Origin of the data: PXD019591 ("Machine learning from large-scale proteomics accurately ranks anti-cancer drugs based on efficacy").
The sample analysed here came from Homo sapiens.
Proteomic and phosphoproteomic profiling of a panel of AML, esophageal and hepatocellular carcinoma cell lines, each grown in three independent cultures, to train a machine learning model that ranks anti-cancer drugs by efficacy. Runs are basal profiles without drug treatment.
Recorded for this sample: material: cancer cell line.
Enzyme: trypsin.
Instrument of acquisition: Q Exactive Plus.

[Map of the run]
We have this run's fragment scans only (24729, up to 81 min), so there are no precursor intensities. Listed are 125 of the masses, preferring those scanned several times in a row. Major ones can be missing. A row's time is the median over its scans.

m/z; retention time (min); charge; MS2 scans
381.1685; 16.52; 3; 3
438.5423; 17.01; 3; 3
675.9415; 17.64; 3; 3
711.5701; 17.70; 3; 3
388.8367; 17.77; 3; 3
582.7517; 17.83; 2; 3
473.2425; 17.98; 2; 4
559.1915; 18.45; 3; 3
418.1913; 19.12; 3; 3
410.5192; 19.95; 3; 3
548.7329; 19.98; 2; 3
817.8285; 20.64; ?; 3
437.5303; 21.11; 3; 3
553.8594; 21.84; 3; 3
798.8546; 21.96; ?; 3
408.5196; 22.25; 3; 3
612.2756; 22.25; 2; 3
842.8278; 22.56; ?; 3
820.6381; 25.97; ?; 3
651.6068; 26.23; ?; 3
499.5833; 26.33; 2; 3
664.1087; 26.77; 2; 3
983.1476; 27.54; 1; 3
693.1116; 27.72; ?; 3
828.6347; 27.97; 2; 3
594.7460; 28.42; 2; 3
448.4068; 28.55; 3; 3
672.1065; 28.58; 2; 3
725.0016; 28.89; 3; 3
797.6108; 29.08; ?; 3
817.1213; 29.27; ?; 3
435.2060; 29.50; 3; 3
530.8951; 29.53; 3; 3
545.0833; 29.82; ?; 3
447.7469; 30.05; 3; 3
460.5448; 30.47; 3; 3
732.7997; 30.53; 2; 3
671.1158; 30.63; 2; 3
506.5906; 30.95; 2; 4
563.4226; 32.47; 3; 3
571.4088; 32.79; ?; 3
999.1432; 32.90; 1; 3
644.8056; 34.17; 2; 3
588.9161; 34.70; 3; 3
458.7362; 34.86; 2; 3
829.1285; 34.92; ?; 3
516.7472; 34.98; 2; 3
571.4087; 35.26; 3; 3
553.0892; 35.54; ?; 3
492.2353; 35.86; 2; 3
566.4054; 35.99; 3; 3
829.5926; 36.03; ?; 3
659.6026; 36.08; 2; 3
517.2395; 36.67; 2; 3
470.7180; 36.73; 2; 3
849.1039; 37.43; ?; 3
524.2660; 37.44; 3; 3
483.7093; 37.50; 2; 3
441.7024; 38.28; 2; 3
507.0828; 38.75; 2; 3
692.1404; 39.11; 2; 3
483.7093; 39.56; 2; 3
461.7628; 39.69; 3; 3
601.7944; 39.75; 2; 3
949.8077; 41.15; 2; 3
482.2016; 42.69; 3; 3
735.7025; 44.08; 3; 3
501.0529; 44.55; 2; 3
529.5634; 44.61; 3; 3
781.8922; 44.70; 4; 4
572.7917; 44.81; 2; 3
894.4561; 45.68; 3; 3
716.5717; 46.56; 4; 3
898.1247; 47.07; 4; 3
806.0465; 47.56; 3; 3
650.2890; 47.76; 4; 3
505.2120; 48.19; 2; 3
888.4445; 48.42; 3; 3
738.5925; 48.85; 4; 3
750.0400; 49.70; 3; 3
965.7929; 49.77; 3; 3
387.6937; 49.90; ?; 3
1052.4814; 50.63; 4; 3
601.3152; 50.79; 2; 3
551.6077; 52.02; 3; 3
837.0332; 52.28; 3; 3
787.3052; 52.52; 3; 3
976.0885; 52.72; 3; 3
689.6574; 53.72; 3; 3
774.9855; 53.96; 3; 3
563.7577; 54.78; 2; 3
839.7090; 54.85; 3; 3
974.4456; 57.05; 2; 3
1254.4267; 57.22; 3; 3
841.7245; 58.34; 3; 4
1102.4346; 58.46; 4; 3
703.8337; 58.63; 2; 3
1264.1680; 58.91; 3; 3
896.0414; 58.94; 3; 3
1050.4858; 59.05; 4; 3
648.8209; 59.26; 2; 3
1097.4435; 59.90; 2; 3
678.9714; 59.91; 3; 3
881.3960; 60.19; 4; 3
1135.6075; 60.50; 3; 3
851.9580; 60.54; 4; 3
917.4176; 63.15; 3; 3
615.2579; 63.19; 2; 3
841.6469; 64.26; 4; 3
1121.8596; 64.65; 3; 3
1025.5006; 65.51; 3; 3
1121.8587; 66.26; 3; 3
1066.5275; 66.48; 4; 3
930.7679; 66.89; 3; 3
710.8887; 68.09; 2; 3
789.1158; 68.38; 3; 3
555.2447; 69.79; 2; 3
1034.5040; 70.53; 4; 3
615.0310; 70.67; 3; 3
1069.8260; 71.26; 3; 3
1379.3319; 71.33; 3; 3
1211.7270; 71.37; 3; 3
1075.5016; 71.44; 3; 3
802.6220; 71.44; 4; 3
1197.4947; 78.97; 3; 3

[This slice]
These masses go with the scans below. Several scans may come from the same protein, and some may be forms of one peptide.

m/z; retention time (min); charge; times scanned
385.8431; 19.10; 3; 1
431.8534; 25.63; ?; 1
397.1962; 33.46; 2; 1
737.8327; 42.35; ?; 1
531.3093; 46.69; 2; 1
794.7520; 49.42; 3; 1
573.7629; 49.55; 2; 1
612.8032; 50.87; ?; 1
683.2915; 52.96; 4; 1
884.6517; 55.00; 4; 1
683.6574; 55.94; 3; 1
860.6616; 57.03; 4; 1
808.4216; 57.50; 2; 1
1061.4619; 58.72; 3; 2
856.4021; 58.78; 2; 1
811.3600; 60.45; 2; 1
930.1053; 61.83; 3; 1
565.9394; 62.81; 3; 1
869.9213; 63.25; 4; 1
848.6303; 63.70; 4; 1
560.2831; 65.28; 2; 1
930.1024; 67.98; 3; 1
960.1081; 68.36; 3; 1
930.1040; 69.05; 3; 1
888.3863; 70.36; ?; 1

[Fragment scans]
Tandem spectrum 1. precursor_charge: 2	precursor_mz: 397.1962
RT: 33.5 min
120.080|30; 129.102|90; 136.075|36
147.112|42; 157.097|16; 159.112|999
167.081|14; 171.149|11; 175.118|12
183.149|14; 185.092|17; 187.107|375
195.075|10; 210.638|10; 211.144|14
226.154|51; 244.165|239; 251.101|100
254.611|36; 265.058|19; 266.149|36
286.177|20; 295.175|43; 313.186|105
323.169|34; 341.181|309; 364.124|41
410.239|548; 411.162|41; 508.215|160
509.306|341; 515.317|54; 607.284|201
Interpreted peaks:
y1 +K	147.112
y2 +P	244.165
y3 +S(ph)	411.162
y4 +P	508.215
y4(2+)	254.611
y5 +V	607.284
b2 +SV	187.107
b3 +V	286.177
y1-H2O	129.102
y2-H2O	226.154
y3-H3PO4	313.186
y4-H3PO4	410.239
y5-H3PO4	509.306
a2	159.112
int PS(ph)	265.058
int VPS(ph)	364.124
Leading candidate: SVVPS(ph)PK
Conf.: high
From: Tubulin beta chain (TUBB, P07437) (or a close relative)

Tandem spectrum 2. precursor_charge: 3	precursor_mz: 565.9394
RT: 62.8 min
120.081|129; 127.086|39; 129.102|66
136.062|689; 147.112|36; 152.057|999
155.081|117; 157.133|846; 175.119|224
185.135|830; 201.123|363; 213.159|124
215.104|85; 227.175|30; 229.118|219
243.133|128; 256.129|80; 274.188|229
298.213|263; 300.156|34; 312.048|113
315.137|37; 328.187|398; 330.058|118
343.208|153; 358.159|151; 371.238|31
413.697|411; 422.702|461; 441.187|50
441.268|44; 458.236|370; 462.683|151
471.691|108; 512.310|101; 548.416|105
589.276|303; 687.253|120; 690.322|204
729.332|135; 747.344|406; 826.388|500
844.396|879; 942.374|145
Interpreted peaks:
y1 +R	175.119
y2 +V	274.188
y3 +S(ph)	441.187
y5 +MD	687.253
y8 +PGT	942.374
y8(2+)	471.691
b3 +AIL	298.213
b5 +VD	512.310
y3-H3PO4	343.208
y4-H3PO4	458.236
y5-H3PO4	589.276
y6-H3PO4	690.322
y7-H3PO4	747.344
y8-H3PO4	844.396
y8-H3PO4(2+)	422.702
y8-H2O(2+)	462.683
a2	157.133
int PG-CO	127.086
int PG	155.081
int DL-CO	201.123
int LV	213.159
int VD	215.104
int IL	227.175
int DL	229.118
int LE	243.133
int PGT	256.129
int LVD	328.187
int DLE	358.159
int ILVD	441.268
Leading candidate: AILVDLEPGTMDS(ph)VR
Conf.: high
From: Tubulin beta chain (TUBB, P07437) (or a close relative)

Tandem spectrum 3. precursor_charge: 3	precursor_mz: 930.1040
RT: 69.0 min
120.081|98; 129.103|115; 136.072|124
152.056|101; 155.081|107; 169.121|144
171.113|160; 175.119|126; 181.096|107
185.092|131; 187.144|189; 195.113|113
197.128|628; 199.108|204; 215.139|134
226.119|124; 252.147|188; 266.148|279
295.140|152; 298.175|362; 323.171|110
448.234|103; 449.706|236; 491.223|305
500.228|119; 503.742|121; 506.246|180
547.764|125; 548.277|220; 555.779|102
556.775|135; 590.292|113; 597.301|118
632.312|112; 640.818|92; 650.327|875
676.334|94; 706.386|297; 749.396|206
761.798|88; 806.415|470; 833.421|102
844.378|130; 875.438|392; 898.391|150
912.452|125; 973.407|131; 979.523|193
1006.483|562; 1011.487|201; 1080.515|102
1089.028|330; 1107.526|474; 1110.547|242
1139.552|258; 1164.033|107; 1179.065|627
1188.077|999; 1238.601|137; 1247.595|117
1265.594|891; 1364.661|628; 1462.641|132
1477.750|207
Interpreted peaks:
y1 +R	175.119
y3 +C(cam)L	448.234
y5 +TT	650.327
y6 +V	749.396
y7 +G	806.415
y8 +S(ph)	973.407
y13	1462.641
b2 +LT	215.139
y5-H2O	632.312
y8-H3PO4	875.438
y9-H3PO4	1006.483
y9-H3PO4(2+)	503.742
y10-H3PO4	1107.526
y12-H3PO4	1265.594
y13-H3PO4	1364.661
y14-H3PO4	1477.750
y20-H3PO4(2+)	1089.028
y21-H3PO4(2+)	1139.552
y22-H3PO4(2+)	1188.077
y23-H3PO4(2+)	1238.601
b2-H2O	197.128
b3-H2O	298.175
a2	187.144
int TP-CO	171.113
int TP-H2O	181.096
int TP	199.108
Leading candidate: LTTPTYGDLNHLVSATMS(ph)GVTTC(cam)LR
Conf.: high
From: Tubulin beta chain (TUBB, P07437) (or a close relative)

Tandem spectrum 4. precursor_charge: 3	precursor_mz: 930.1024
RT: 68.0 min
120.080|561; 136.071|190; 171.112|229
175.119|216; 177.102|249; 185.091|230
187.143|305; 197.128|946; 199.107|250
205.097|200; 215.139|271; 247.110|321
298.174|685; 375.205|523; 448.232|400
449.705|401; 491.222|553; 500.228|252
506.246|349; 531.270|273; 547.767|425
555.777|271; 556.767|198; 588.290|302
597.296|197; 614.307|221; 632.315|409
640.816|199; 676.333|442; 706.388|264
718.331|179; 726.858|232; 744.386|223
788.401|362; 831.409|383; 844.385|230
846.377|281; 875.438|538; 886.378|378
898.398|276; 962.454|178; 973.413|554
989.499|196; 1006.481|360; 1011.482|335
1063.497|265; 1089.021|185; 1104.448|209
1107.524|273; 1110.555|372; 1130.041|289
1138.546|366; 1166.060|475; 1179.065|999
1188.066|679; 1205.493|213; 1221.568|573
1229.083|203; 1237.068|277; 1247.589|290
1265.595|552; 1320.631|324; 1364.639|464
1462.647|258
The same precursor as scan 3. A modification may sit on another residue here, which would move the fragments between the two sites. Shared peaks include scan 3's b2, y1, y3, y8 and y13.
Interpreted peaks:
y1 +R	175.119
y3 +C(cam)L	448.232
y7	886.378
y8 +S	973.413
y9 +M	1104.448
y10 +T	1205.493
y13 +VSA	1462.647
y22(2+)	1237.068
b2 +LT	215.139
y4-H3PO4	531.270
y5-H3PO4	632.315
y7-H3PO4	788.401
y8-H3PO4	875.438
y9-H3PO4	1006.481
y10-H3PO4	1107.524
y12-H3PO4	1265.595
y13-H3PO4	1364.639
y20-H3PO4(2+)	1089.021
y22-H3PO4(2+)	1188.066
b2-H2O	197.128
b3-H2O	298.174
a2	187.143
Leading candidate: LTTPTYGDLNHLVSATMSGVTT(ph)C(cam)LR
Conf.: fairly high
Runners-up: LTTPTYGDLNHLVSATMSGVT(ph)TC(cam)LR (very low)
The doubt is over which residue is modified.
From: Tubulin beta chain (TUBB, P07437) (or a close relative)

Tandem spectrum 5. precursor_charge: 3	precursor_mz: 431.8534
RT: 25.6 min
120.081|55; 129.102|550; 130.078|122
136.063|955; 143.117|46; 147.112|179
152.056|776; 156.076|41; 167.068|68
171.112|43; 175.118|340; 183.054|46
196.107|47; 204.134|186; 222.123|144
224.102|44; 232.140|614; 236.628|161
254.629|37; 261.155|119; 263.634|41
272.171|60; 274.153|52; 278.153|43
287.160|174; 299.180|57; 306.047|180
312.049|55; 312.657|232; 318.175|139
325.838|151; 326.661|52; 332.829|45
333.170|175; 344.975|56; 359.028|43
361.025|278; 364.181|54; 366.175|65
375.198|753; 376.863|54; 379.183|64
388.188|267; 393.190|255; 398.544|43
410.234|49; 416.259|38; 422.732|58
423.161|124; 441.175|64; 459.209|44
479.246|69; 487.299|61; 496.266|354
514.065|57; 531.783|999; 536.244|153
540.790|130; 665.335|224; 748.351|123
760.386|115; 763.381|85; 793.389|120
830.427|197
Interpreted peaks:
y1 +K	147.112
y2 +G	204.134
y3 +G	261.155
y4 +G	318.175
y5 +G	375.198
y6(2+) +P	236.628
b4	441.175
y1-H2O	129.102
b4-H2O	423.161
b5-H2O	536.244
Leading candidate: SDHTLTS(ph)PGGGGK
Conf.: low
Runners-up: SDHTLT(ph)SPGGGGK (very low)
The doubt is over which residue is modified.
From: Nuclear receptor corepressor 2 (NCOR2, Q9Y618)

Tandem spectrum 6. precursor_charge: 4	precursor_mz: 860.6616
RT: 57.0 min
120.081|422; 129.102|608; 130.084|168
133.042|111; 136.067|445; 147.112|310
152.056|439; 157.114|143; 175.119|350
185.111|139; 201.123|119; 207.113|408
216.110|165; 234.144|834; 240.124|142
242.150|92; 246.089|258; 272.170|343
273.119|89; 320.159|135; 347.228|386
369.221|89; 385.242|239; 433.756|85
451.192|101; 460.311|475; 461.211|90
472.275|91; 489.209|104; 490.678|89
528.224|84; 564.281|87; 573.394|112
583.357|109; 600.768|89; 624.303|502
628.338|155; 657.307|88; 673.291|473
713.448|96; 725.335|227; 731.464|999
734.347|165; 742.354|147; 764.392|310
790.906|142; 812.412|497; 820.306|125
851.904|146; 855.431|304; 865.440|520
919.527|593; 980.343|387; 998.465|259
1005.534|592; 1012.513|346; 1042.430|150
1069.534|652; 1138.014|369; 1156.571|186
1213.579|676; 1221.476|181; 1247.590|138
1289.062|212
Interpreted peaks:
y1 +K	147.112
y2 +S	234.144
y3 +I	347.228
y4 +L	460.311
y5 +L	573.394
y7 +GT	731.464
y9 +GM	919.527
b7	820.306
b8 +C(cam)	980.343
b8(2+)	490.678
b10 +LQ	1221.476
y1-H2O	129.102
y1-NH3	130.084
y7-H2O	713.448
b5-NH3	528.224
int GMG	246.089
int GGGT	273.119
int GTLL	385.242
int QGFQ	461.211
imm(F)	120.081
imm(C(cam))	133.042
Leading candidate: KEAESC(cam)DC(cam)LQGFQLTHSLGGGTGSGMGTLLISK
Conf.: low
Runners-up: KEAESC(cam)DC(cam)LQGFQLTHSLGGGTGSGMGTLLLSK (very low)
Leucine and isoleucine cannot be told apart here.
From: Tubulin beta chain (TUBB, P07437) (or a close relative)

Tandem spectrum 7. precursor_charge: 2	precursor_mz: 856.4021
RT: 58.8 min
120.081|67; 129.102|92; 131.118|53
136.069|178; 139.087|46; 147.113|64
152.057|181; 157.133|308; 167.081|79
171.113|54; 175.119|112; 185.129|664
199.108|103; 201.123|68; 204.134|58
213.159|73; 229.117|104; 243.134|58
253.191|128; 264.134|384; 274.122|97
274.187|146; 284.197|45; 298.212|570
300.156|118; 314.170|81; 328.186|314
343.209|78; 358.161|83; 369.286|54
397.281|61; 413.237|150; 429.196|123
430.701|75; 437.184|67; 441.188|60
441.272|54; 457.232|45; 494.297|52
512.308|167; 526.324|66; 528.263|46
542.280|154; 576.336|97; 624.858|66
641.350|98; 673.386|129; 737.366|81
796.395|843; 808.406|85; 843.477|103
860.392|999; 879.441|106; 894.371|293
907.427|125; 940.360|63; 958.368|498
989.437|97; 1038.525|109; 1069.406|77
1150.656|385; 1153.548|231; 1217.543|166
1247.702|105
Relative to scan 2, the neutral mass is about 15.99 Da heavier. Recurring here: that scan's b3, b5, y1, y2 and y3. Shifted by that mass: that scan's y8 to 958.368.
Interpreted peaks:
y1 +R	175.119
y2 +V	274.187
y3 +S(ph)	441.188
y8	958.368
b2 +AI	185.129
b3 +L	298.212
b4 +V	397.281
b5 +D	512.308
y3-H3PO4	343.209
y8-H3PO4	860.392
y8-CH4SO	894.371
y8-H2O	940.360
y8-H3PO4(2+)	430.701
y9-H3PO4	989.437
y9-H2O	1069.406
y11-H3PO4	1217.543
b5-H2O	494.297
a2	157.133
a4	369.286
int DL-CO	201.123
int LV	213.159
int DL	229.117
int LE	243.134
int LVD	328.186
int DLE	358.161
int ILVD	441.272
int VDLE	457.232
Leading candidate: AILVDLEPGTM(ox)DS(ph)VR
Conf.: high
From: Tubulin beta chain (TUBB, P07437) (or a close relative)
Likely interfering peptide: LC(cam)YVALDFEQEM(ox)ATAASSSSLEK (3+), giving y1 147.113, b2 274.122, b3 437.184, y7 737.366, y8 808.406, y9 879.441

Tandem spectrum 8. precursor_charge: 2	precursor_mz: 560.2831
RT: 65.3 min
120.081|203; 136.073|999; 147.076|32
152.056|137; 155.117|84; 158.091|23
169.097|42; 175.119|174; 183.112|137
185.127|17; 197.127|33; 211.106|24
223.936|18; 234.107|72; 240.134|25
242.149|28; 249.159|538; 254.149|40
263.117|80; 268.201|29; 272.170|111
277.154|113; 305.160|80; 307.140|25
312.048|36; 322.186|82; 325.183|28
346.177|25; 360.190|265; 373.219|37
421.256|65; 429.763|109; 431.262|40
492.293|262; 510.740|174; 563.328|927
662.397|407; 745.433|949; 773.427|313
Interpreted peaks:
y1 +R	175.119
y2 +F	322.186
y3 +V	421.256
y4 +A	492.293
y5 +A	563.328
y6 +V	662.397
b2 +YL	277.154
y1-NH3	158.091
y2-NH3	305.160
y7-H3PO4	745.433
y7-H3PO4(2+)	373.219
y8-H3PO4(2+)	429.763
b3-H3PO4	360.190
a2	249.159
int VAA	242.149
imm(F)	120.081
imm(Y)	136.073
Leading candidate: YLT(ph)VAAVFR
Conf.: high
From: Tubulin beta chain (TUBB, P07437) (or a close relative)

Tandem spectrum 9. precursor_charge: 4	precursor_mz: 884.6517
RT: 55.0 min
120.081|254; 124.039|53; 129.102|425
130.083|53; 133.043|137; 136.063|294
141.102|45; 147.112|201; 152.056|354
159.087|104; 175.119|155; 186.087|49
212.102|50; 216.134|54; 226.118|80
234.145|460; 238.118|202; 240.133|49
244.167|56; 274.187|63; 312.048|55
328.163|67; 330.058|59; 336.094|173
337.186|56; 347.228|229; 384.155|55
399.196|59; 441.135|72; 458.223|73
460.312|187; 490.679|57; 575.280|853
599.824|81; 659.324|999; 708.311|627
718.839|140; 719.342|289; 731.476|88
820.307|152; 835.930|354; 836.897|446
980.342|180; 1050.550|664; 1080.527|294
Interpreted peaks:
y1 +K	147.112
y2 +S	234.145
y3 +I	347.228
y4 +L	460.312
b4	458.223
b7 +SC(cam)D	820.307
b8 +C(cam)	980.342
b8(2+)	490.679
y1-H2O	129.102
y2-H2O	216.134
y18-H3PO4(2+)	835.930
b2-H2O	240.133
imm(F)	120.081
imm(C(cam))	133.043
Leading candidate: KEAESC(cam)DC(cam)LQGFQLTHSLGGGTGS(ph)GM(ox)GTLLISK
Conf.: very low
Runners-up: KEAESC(cam)DC(cam)LQGFQLTHS(ph)LGGGTGSGM(ox)GTLLISK (very low); KEAESC(cam)DC(cam)LQGFQLTHSLGGGT(ph)GSGM(ox)GTLLISK (very low); KEAESC(cam)DC(cam)LQGFQLTHSLGGGTGSGM(ox)GT(ph)LLISK (very low)
The doubt is over which residue is modified.
From: Tubulin beta chain (TUBB, P07437) (or a close relative)

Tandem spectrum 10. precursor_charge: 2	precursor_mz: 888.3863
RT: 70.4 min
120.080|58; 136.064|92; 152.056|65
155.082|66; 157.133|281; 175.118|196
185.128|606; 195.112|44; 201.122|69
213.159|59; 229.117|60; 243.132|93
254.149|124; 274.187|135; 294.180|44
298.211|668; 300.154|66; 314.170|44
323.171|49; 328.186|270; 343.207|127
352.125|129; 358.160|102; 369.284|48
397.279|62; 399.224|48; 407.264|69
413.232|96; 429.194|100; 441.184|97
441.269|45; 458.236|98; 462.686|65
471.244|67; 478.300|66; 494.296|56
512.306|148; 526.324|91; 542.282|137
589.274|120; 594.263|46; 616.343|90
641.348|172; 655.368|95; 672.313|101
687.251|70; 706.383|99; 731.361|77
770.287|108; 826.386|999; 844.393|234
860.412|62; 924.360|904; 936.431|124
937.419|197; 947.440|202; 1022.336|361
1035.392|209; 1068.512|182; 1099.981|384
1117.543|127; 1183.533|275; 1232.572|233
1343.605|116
Against scan 2, the neutral mass is about 79.96 Da heavier. The peaks in common include scan 2's b3, b5, y1, y2, y3 and y5. Moved by the same mass: that scan's y8 to 1022.336.
Interpreted peaks:
y1 +R	175.118
y2 +V	274.187
y3 +S(ph)	441.184
y5 +MD	687.251
y8 +PGT(ph)	1022.336
b2 +AI	185.128
b3 +L	298.211
b4 +V	397.279
b5 +D	512.306
y3-H3PO4	343.207
y4-H3PO4	458.236
y5-H3PO4	589.274
y6-H3PO4	770.287
y8-H3PO4	924.360
y8-H3PO4(2+)	462.686
b5-H2O	494.296
a2	157.133
a4	369.284
int LVD	328.186
int DLE	358.160
int ILVD	441.269
Leading candidate: AILVDLEPGT(ph)MDS(ph)VR
Conf.: high
From: Tubulin beta chain (TUBB, P07437) (or a close relative)

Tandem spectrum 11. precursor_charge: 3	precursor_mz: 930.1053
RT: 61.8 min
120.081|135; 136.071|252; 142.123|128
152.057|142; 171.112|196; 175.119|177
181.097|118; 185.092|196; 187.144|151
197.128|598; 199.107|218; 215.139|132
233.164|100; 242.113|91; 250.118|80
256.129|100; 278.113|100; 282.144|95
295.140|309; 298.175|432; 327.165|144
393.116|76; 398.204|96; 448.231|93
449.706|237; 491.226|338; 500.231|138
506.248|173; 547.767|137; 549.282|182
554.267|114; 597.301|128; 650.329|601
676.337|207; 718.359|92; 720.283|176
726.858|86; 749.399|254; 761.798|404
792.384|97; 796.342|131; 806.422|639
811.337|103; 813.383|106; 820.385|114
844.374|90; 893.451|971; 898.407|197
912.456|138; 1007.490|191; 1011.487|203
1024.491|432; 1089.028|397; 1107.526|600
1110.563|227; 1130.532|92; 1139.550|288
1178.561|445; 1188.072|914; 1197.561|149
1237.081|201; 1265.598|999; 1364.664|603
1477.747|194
Same precursor as scan 3, but 7 min earlier. A modification may sit on another residue here, which would move the fragments between the two sites. The peaks in common include that scan's b2, y1, y3, y5, y6 and y7.
Interpreted peaks:
y1 +R	175.119
y3 +C(cam)L	448.231
y4 +T	549.282
y5 +T	650.329
y6 +V	749.399
y7 +G	806.422
y8 +S	893.451
y9 +M	1024.491
b2 +LT	215.139
y10-H3PO4	1107.526
y10-H3PO4(2+)	554.267
y11-H3PO4	1178.561
y12-H3PO4	1265.598
y13-H3PO4	1364.664
y14-H3PO4	1477.747
y19-H3PO4(2+)	1007.490
y20-H3PO4(2+)	1089.028
y21-H3PO4(2+)	1139.550
y22-H3PO4(2+)	1188.072
b2-H2O	197.128
b3-H2O	298.175
a2	187.144
int TP-CO	171.112
int TP-H2O	181.097
int TP	199.107
Leading candidate: LTTPTYGDLNHLVSAT(ph)MSGVTTC(cam)LR
Conf.: high
From: Tubulin beta chain (TUBB, P07437) (or a close relative)

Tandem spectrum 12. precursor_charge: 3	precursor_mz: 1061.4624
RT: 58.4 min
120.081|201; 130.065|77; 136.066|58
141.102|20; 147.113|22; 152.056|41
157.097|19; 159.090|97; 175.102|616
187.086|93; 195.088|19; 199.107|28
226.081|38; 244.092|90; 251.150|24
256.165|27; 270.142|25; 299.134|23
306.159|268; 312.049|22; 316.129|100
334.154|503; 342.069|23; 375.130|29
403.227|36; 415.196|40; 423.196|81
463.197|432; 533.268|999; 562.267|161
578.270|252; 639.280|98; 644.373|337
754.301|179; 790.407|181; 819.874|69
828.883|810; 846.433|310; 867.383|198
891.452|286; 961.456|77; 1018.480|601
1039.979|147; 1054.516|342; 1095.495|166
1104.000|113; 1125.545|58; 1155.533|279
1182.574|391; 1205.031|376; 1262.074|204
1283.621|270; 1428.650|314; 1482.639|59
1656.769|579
Interpreted peaks:
y3 +LDR	403.227
y5 +LQ	644.373
y7 +SD	846.433
y8 +D	961.456
y9 +G	1018.480
y10 +H	1155.533
y10(2+)	578.270
b2 +FW	334.154
b3 +E	463.197
b4 +V	562.267
b12	1428.650
y15-H3PO4	1656.769
y15-H3PO4(2+)	828.883
y19-H3PO4(2+)	1039.979
y23-H3PO4(2+)	1262.074
a2	306.159
int HG	195.088
int WE	316.129
int WEV	415.196
int HGID	423.196
imm(F)	120.081
imm(W)	159.090
Leading candidate: FWEVISDEHGIDPT(ph)GTYHGDSDLQLDR
Conf.: low
Runners-up: FWEVISDEHGIDPTGT(ph)YHGDSDLQLDR (low)
The doubt is over which residue is modified.
From: Tubulin beta chain (TUBB, P07437)

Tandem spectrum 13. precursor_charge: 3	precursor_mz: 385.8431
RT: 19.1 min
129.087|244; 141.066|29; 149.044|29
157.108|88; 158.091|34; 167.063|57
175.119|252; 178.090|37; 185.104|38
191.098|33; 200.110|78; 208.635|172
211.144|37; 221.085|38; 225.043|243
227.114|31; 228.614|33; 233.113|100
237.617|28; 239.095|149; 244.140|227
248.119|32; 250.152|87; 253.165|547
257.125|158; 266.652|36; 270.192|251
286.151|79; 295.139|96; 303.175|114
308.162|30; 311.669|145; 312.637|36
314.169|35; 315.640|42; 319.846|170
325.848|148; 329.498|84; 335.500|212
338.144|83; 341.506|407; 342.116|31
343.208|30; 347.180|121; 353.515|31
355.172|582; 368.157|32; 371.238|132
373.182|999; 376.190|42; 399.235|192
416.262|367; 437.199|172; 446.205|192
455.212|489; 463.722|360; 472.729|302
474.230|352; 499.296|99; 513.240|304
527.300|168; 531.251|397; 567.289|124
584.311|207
Interpreted peaks:
y1 +R	175.119
y2 +S(ph)	342.116
b2 +LR	270.192
b3 +E	399.235
b4 +Q	527.300
b5 +G	584.311
y1-H2O	157.108
y1-NH3	158.091
y2-H3PO4	244.140
y3-H3PO4	373.182
y4-H3PO4	474.230
y4-H3PO4(2+)	237.617
y5-H3PO4	531.251
y8-H3PO4(2+)	472.729
b2-NH3	253.165
b5-NH3	567.289
a3	371.238
a4	499.296
int RE	286.151
Leading candidate: LREQGTES(ph)R
Conf.: high
From: Lamina-associated polypeptide 2, isoforms beta/gamma (TMPO, P42167)

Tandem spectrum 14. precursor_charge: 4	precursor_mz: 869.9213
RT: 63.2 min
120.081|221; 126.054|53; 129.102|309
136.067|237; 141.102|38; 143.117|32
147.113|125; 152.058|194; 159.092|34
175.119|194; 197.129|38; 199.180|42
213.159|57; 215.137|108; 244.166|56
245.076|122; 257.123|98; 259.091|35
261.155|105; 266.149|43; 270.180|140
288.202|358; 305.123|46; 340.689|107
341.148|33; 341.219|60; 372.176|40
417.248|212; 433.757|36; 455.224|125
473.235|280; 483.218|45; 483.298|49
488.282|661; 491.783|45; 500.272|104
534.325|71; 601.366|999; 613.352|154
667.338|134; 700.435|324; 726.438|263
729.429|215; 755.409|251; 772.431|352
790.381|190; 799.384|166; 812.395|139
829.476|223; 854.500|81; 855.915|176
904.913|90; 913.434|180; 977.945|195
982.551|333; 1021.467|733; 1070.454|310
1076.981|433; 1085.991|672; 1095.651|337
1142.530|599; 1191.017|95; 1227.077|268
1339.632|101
Interpreted peaks:
y1 +R	175.119
y2 +L	288.202
y3 +E	417.248
y4 +A	488.282
y5 +L	601.366
y6 +V	700.435
y7 +E	829.476
y15(2+)	904.913
y18(2+) +SED	1070.454
b4	500.272
b5 +L	613.352
b6 +I	726.438
b9 +AQG	982.551
b9(2+)	491.783
b10 +L	1095.651
y15-H3PO4(2+)	855.915
y16-H3PO4(2+)	913.434
y17-H3PO4(2+)	977.945
y18-H3PO4(2+)	1021.467
y19-H3PO4(2+)	1085.991
y20-H3PO4(2+)	1142.530
int VL	213.159
int ED	245.076
int AQG	257.123
int EE	259.091
int EEL	372.176
Leading candidate: IKEELIAQGLLESEDRPAEDS(ph)EDEVLAELR
Conf.: high
From: Transcriptional adapter 3 (TADA3, O75528)

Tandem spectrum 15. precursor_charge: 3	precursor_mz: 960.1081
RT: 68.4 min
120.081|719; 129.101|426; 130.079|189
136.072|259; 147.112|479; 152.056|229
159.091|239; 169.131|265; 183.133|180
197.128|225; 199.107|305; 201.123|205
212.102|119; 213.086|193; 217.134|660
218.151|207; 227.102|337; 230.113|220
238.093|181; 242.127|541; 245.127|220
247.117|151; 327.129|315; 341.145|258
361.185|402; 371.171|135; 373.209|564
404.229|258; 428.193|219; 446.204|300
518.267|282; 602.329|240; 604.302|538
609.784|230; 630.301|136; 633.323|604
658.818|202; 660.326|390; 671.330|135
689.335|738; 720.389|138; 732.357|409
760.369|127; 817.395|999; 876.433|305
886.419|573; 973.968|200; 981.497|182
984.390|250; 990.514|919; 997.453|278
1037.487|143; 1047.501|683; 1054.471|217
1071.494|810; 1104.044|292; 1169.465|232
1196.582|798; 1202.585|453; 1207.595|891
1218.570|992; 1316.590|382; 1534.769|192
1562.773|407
Interpreted peaks:
y1 +K	147.112
y2 +A	218.151
y3 +W	404.229
y4 +N	518.267
y6 +GN	689.335
y7 +A	760.369
y8 +G	817.395
y9 +S(ph)	984.390
y11 +GQ	1169.465
b5	446.204
b9	990.514
b11 +PD	1202.585
b12(2+) +N	658.818
b13(2+) +F	732.357
b14 +V	1562.773
y1-H2O	129.101
y2-NH3	201.123
y9-H3PO4	886.419
y11-H3PO4	1071.494
y12-H3PO4	1218.570
y12-H3PO4(2+)	609.784
y18-H3PO4(2+)	973.968
y19-H3PO4(2+)	1047.501
y20-H3PO4(2+)	1104.044
y22-H3PO4(2+)	1196.582
b4-H2O	371.171
b5-H2O	428.193
a14	1534.769
int PD	213.086
int PF-CO	217.134
int PF	245.127
int PDN	327.129
int NFV	361.185
imm(F)	120.081
imm(W)	159.091
Leading candidate: SGPFGQIFRPDNFVFGQS(ph)GAGNNWAK
Conf.: high
From: Tubulin beta chain (TUBB, P07437) (or a close relative)

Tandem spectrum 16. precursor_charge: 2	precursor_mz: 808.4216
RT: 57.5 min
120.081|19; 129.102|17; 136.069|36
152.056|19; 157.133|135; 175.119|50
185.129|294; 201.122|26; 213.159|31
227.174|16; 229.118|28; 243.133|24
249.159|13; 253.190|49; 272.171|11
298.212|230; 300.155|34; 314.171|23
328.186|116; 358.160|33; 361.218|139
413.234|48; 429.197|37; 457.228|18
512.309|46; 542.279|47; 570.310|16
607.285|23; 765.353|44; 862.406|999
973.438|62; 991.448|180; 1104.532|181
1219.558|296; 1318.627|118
Compared with scan 2, the neutral mass is about 79.97 Da lighter. Shared peaks include that scan's b3, b5 and y1. Moved by the same mass: that scan's y3 to 361.218, y5 to 607.285, y8 to 862.406.
Interpreted peaks:
y1 +R	175.119
y3 +SV	361.218
y5 +MD	607.285
y7 +GT	765.353
y8 +P	862.406
y9 +E	991.448
y10 +L	1104.532
y11 +D	1219.558
y12 +V	1318.627
b2 +AI	185.129
b3 +L	298.212
b5 +VD	512.309
y9-H2O	973.438
a2	157.133
int DL-CO	201.122
int LV	213.159
int IL	227.174
int DL	229.118
int LE	243.133
int LVD	328.186
int DLE	358.160
int VDLE	457.228
Leading candidate: AILVDLEPGTMDSVR
Conf.: high
From: Tubulin beta chain (TUBB, P07437) (or a close relative)

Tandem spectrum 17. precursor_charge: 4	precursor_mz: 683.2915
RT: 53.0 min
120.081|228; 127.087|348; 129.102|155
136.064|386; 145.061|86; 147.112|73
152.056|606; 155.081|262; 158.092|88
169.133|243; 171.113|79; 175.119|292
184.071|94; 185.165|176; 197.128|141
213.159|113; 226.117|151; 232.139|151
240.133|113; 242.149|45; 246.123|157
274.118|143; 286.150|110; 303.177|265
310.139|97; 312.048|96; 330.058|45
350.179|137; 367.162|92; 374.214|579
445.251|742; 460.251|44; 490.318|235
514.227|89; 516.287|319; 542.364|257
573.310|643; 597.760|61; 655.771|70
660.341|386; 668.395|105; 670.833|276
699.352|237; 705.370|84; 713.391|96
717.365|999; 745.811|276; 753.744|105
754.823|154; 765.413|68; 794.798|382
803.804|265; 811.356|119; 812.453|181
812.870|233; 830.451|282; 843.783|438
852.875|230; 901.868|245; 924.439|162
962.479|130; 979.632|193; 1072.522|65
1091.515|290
Interpreted peaks:
y1 +R	175.119
y2 +G	232.139
y3 +A	303.177
y4 +A	374.214
y5 +A	445.251
y6 +A	516.287
y7 +G	573.310
y8 +S	660.341
y9 +G	717.365
y10 +L	830.451
y18(2+)	924.439
b2 +GP	155.081
b4 +PD	367.162
b5 +F	514.227
y1-NH3	158.092
y3-NH3	286.150
y9-H2O	699.352
y9-H2O(2+)	350.179
b14-H3PO4(2+)	803.804
b14-H2O(2+)	843.783
b16-H3PO4(2+)	901.868
a2	127.087
int GS	145.061
int PV-CO	169.133
int LG	171.113
int VL-CO	185.165
int PV	197.128
int VL	213.159
int PPD	310.139
imm(F)	120.081
Leading candidate: GPPDFS(ph)SDEEREPT(ph)PVLGSGAAAAGR
Conf.: low
Runners-up: GPPDFSS(ph)DEEREPT(ph)PVLGSGAAAAGR (very low); GPPDFS(ph)S(ph)DEEREPTPVLGSGAAAAGR (very low)
The doubt is over which residue is modified.
From: Lamina-associated polypeptide 2, isoforms beta/gamma (TMPO, P42167)

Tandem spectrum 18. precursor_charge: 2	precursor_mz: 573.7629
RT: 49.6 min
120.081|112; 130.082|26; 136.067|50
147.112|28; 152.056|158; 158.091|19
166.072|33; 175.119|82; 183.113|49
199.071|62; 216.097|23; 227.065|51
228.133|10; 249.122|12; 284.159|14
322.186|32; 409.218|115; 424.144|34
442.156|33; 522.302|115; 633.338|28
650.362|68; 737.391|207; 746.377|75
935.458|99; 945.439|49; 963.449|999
Interpreted peaks:
y1 +R	175.119
y2 +F	322.186
y3 +S	409.218
y4 +L	522.302
y5 +Q	650.362
y6 +S	737.391
y1-NH3	158.091
y5-NH3	633.338
y8-H3PO4	935.458
b2-H3PO4	183.113
imm(F)	120.081
Leading candidate: LS(ph)ESQLSFR
Conf.: high
From: RNA-binding protein 14 (RBM14, Q96PK6)

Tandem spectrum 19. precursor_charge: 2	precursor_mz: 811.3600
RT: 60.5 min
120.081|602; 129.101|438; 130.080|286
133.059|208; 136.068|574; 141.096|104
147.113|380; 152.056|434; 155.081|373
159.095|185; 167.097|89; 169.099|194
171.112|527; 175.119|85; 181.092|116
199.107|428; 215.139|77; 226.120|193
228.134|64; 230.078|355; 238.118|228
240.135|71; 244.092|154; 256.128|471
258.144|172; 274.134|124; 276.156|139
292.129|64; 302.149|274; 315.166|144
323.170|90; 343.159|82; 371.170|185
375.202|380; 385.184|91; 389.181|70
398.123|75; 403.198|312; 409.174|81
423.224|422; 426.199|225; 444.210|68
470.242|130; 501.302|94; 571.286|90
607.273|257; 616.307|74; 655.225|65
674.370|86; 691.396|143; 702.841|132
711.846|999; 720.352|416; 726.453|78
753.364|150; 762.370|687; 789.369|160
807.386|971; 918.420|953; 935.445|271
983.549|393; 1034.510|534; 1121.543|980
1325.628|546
Interpreted peaks:
y1 +K	147.113
y2 +E	276.156
y3 +F	423.224
b2 +TP	199.107
b3 +G	256.128
b4 +F	403.198
y1-H2O	129.101
y2-H2O	258.144
y5-H3PO4	607.273
y6-H3PO4	720.352
y7-H3PO4	807.386
y8-H3PO4	935.445
y9-H3PO4	1034.510
y10-H3PO4	1121.543
y12-H3PO4	1325.628
y13-H3PO4(2+)	711.846
b3-H2O	238.118
b4-H2O	385.184
b6-H2O	571.286
a2	171.112
a3	228.134
a4	375.202
p-H3PO4(2+)	762.370
int PG	155.081
int GFS	292.129
int PGF	302.149
int SVQ	315.166
int PGFS	389.181
int PGFSVQ	616.307
imm(F)	120.081
Leading candidate: TPGFSVQSIS(ph)DFEK
Conf.: fairly high
Runners-up: TPGFSVQS(ph)ISDFEK (very low)
The doubt is over which residue is modified.
From: Protein AATF (AATF, Q9NY61)

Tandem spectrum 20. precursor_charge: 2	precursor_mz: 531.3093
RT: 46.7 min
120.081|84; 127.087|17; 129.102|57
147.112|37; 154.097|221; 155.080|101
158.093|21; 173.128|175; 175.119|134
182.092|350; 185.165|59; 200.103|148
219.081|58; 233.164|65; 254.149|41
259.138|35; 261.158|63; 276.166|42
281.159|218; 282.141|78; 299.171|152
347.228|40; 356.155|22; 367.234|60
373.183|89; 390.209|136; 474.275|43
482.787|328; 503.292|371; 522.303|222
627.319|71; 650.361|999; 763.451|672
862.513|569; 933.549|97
Interpreted peaks:
y1 +R	175.119
y2 +T	276.166
y3 +N	390.209
y4 +I	503.292
y5 +F	650.361
y6 +I	763.451
y7 +V	862.513
y8 +A	933.549
b2 +QA	200.103
b3 +V	299.171
y1-NH3	158.093
y2-NH3	259.138
y3-NH3	373.183
b2-H2O	182.092
b3-H2O	281.159
b3-NH3	282.141
p-H2O(2+)	522.303
int IF-CO	233.164
int IF	261.158
imm(F)	120.081
Leading candidate: QAVIFINTR
Conf.: fairly high
From: Eukaryotic initiation factor 4A-I (EIF4A1, P60842) (or a close relative)

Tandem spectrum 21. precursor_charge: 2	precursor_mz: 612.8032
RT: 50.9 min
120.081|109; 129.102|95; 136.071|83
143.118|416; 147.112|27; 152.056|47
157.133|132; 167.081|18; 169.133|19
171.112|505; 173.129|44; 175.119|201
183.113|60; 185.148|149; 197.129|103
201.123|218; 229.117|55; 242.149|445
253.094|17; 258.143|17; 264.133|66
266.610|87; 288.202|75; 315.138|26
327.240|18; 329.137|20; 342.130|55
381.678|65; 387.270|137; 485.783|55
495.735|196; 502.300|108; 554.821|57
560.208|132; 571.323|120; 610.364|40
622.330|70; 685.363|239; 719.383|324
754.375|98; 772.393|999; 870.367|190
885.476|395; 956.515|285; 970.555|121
Interpreted peaks:
y1 +R	175.119
y2 +I	288.202
y3 +V	387.270
y4 +D	502.300
y7 +SNS(ph)	870.367
b2 +GL	171.112
b3 +A	242.149
y5-H3PO4	571.323
y6-H3PO4	685.363
y7-H3PO4	772.393
y8-H3PO4	885.476
y9-H3PO4	956.515
a2	143.118
int LS-CO	173.129
int LS-H2O	183.113
int LS	201.123
Leading candidate: GLALSNS(ph)DVIR
Conf.: fairly high
From: Ubiquitin carboxyl-terminal hydrolase isozyme L5 (UCHL5, Q9Y5K5)

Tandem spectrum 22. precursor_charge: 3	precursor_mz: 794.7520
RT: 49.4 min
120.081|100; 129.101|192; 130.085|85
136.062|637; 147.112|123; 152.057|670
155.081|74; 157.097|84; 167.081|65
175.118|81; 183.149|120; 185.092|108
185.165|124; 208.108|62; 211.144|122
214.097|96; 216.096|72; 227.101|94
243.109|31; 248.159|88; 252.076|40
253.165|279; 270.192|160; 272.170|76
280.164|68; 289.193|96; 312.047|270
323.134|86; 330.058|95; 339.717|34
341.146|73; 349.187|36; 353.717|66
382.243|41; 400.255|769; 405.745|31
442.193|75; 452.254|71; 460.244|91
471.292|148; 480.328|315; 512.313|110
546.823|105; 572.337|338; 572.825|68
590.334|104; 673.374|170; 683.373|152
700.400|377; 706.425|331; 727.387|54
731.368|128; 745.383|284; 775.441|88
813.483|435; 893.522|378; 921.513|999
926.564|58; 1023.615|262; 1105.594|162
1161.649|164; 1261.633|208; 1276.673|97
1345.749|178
Interpreted peaks:
y1 +K	147.112
y4 +PGV	400.255
y5 +A	471.292
y6 +T	572.337
y7 +Q	700.400
y8 +L	813.483
y9 +L	926.564
y10 +P	1023.615
y10(2+)	512.313
y14(2+)	731.368
b2 +LR	270.192
b4 +PL	480.328
b5(2+) +P	289.193
b6 +E	706.425
b6(2+)	353.717
b8 +SQ	921.513
b10 +PS	1105.594
y1-H2O	129.101
y1-NH3	130.085
y4-H2O	382.243
y7-NH3	683.373
y11-H3PO4(2+)	546.823
y12-H3PO4(2+)	590.334
b2-NH3	253.165
b3-H2O(2+)	175.118
b7-H2O	775.441
b8-H2O(2+)	452.254
a8	893.522
int PG	155.081
int GV	157.097
int PS-H2O	167.081
int PL-CO	183.149
int PS	185.092
int PL	211.144
int SQ	216.096
int PE	227.101
int PESQ	442.193
Leading candidate: LRPLPESQPSSS(ph)PLLQTAPGVK
Conf.: fairly high
Runners-up: LRPLPESQPSS(ph)SPLLQTAPGVK (very low)
The doubt is over which residue is modified.
From: Nuclear receptor corepressor 2 (NCOR2, Q9Y618)

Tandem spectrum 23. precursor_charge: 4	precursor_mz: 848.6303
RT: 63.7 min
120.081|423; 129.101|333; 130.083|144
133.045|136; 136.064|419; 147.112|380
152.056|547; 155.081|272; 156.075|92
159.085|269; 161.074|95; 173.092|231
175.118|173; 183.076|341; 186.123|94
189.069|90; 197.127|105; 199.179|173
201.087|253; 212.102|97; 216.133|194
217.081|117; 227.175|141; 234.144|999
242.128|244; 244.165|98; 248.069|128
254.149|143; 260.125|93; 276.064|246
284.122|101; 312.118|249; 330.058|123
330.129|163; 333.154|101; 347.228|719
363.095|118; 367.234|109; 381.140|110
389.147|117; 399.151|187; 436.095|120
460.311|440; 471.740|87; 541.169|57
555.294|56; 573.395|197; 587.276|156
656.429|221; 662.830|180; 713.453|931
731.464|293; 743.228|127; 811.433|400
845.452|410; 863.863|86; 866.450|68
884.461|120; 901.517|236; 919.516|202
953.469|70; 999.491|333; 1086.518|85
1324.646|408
Interpreted peaks:
y1 +K	147.112
y2 +S	234.144
y3 +I	347.228
y4 +L	460.311
y5 +L	573.395
y7 +GT(ph)	811.433
y8(2+) +M	471.740
y9 +G	999.491
y10 +S	1086.518
b2 +EA	201.087
b3 +E	330.129
y1-H2O	129.101
y2-H2O	216.133
y6-H3PO4	656.429
y7-H3PO4	713.453
y9-H3PO4	901.517
b2-H2O	183.076
b3-H2O	312.118
b4-H2O	399.151
a2	173.092
int GM-CO	161.074
int GM	189.069
int LL-CO	199.179
int ES	217.081
int LL	227.175
int SC(cam)	248.069
int C(cam)D	276.064
int QGF	333.154
int SC(cam)D	363.095
int DC(cam)L	389.147
int C(cam)DC(cam)	436.095
imm(F)	120.081
Leading candidate: EAESC(cam)DC(cam)LQGFQLTHSLGGGTGSGMGT(ph)LLISK
Conf.: low
Runners-up: EAESC(cam)DC(cam)LQGFQLTHSLGGGTGSGMGT(ph)LLLSK (very low)
Leucine and isoleucine cannot be told apart here.
From: Tubulin beta chain (TUBB, P07437) (or a close relative)

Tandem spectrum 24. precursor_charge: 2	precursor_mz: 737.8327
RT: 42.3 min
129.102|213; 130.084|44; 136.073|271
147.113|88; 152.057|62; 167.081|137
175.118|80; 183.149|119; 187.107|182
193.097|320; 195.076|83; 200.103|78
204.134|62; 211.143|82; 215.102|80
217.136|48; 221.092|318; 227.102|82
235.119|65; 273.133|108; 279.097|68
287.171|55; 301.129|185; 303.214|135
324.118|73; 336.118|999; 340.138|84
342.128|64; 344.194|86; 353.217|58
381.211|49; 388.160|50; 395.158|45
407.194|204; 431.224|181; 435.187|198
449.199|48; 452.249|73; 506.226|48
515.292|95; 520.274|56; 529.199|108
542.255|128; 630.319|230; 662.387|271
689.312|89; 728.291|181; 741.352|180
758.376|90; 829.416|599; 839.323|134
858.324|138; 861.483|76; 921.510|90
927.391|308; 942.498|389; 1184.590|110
Interpreted peaks:
y1 +K	147.113
y2 +G	204.134
y5 +SGT(ph)	529.199
y7 +AQ	728.291
y9 +AQ	927.391
b2 +GY	221.092
b3 +D	336.118
b4 +V	435.187
y1-H2O	129.102
y1-NH3	130.084
y2-NH3	187.107
y3-H3PO4	287.171
y4-H3PO4	344.194
y5-H3PO4	431.224
y7-H3PO4	630.319
y8-H3PO4	758.376
y8-NH3	839.323
y9-H3PO4	829.416
y10-H3PO4	942.498
a2	193.097
a4	407.194
int AQ	200.103
int DV	215.102
int YD	279.097
imm(Y)	136.073
Leading candidate: GYDVIAQAQSGT(ph)GK
Conf.: medium
Runners-up: GYDVIAQAQS(ph)GTGK (very low)
The doubt is over which residue is modified.
From: Eukaryotic initiation factor 4A-I (EIF4A1, P60842) (or a close relative)

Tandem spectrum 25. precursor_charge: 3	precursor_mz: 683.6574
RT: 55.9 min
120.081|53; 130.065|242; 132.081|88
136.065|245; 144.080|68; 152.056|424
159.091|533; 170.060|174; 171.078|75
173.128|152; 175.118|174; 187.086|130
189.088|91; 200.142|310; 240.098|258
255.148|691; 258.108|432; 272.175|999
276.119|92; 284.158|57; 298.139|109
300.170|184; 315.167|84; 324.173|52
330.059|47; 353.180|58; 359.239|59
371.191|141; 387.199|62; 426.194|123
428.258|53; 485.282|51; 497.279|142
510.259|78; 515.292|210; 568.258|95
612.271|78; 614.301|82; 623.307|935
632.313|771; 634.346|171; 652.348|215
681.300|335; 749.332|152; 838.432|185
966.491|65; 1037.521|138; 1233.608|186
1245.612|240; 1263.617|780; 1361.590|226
Interpreted peaks:
y1 +R	175.118
y3 +LA	359.239
y9(2+)	568.258
y11 +PE	1361.590
y11(2+)	681.300
b2 +WL	300.170
b3 +S	387.199
y4-H3PO4	428.258
y5-H3PO4	515.292
y6-H3PO4	652.348
y7-H3PO4	838.432
y8-H3PO4	966.491
y9-H3PO4	1037.521
y11-H3PO4	1263.617
y11-H3PO4(2+)	632.313
a2	272.175
int STS-H2O	258.108
int STS	276.119
int PEA	298.139
int PEAQ	426.194
int PEAQW	612.271
int PEAQWH	749.332
imm(W)	159.091
Leading candidate: WLSTSIPEAQWHSS(ph)LAR
Conf.: fairly high
Runners-up: WLSTSIPEAQWHS(ph)SLAR (very low)
The doubt is over which residue is modified.
From: Fatty acid synthase (FASN, P49327)

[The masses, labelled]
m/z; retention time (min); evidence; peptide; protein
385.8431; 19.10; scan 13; LREQGTES(ph)R; TMPO
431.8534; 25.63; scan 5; SDHTLTS(ph)PGGGGK (site uncertain); NCOR2
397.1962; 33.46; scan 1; SVVPS(ph)PK; TUBB (or a close relative)
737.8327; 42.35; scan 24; GYDVIAQAQSGT(ph)GK (site uncertain); EIF4A1 (or a close relative)
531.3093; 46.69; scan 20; QAVIFINTR; EIF4A1 (or a close relative)
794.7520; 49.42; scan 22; LRPLPESQPSSS(ph)PLLQTAPGVK (site uncertain); NCOR2
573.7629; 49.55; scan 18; LS(ph)ESQLSFR; RBM14
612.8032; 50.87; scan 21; GLALSNS(ph)DVIR; UCHL5
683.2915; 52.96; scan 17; GPPDFS(ph)SDEEREPT(ph)PVLGSGAAAAGR (site uncertain); TMPO
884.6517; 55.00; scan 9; KEAESC(cam)DC(cam)LQGFQLTHSLGGGTGS(ph)GM(ox)GTLLISK (site uncertain); TUBB (or a close relative)
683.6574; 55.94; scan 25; WLSTSIPEAQWHSS(ph)LAR (site uncertain); FASN
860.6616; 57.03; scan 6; KEAESC(cam)DC(cam)LQGFQLTHSLGGGTGSGMGTLLISK (I or L uncertain); TUBB (or a close relative)
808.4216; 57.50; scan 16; AILVDLEPGTMDSVR; TUBB (or a close relative)
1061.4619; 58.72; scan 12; FWEVISDEHGIDPT(ph)GTYHGDSDLQLDR (site uncertain); TUBB
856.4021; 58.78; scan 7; AILVDLEPGTM(ox)DS(ph)VR; TUBB (or a close relative)
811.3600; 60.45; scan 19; TPGFSVQSIS(ph)DFEK (site uncertain); AATF
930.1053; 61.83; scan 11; LTTPTYGDLNHLVSAT(ph)MSGVTTC(cam)LR; TUBB (or a close relative)
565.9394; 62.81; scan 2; AILVDLEPGTMDS(ph)VR; TUBB (or a close relative)
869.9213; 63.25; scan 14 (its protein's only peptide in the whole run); IKEELIAQGLLESEDRPAEDS(ph)EDEVLAELR; TADA3 (rests on one peptide)
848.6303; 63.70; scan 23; EAESC(cam)DC(cam)LQGFQLTHSLGGGTGSGMGT(ph)LLISK (I or L uncertain); TUBB (or a close relative)
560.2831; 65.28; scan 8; YLT(ph)VAAVFR; TUBB (or a close relative)
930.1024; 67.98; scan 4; LTTPTYGDLNHLVSATMSGVTT(ph)C(cam)LR (site uncertain); TUBB (or a close relative)
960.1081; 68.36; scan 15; SGPFGQIFRPDNFVFGQS(ph)GAGNNWAK; TUBB (or a close relative)
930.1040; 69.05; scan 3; LTTPTYGDLNHLVSATMS(ph)GVTTC(cam)LR; TUBB (or a close relative)
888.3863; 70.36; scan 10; AILVDLEPGT(ph)MDS(ph)VR; TUBB (or a close relative)

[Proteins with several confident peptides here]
- Scans 1, 2, 3, 4, 6, 7, 8, 9, 10, 11, 12, 15, 16 and 23: 8 peptides of Tubulin beta chain (TUBB, P07437). These scans cover residues 20-46, 63-103, 122-154, 168-174, 217-241 and 310-318 of its 444 residues. 7 of the peptides could also come from a close relative.
- Scans 5 and 22: 2 peptides of Nuclear receptor corepressor 2 (NCOR2, Q9Y618). These scans cover residues 2103-2124 and 2387-2399 of its 2514 residues.
- Scans 13 and 17: 2 peptides of Lamina-associated polypeptide 2, isoforms beta/gamma (TMPO, P42167). These scans cover residues 61-86 and 149-157 of its 454 residues.
- Scans 20 and 24: 2 peptides of Eukaryotic initiation factor 4A-I (EIF4A1, P60842). These scans cover residues 69-82 and 274-282 of its 406 residues. Each could also come from a close relative.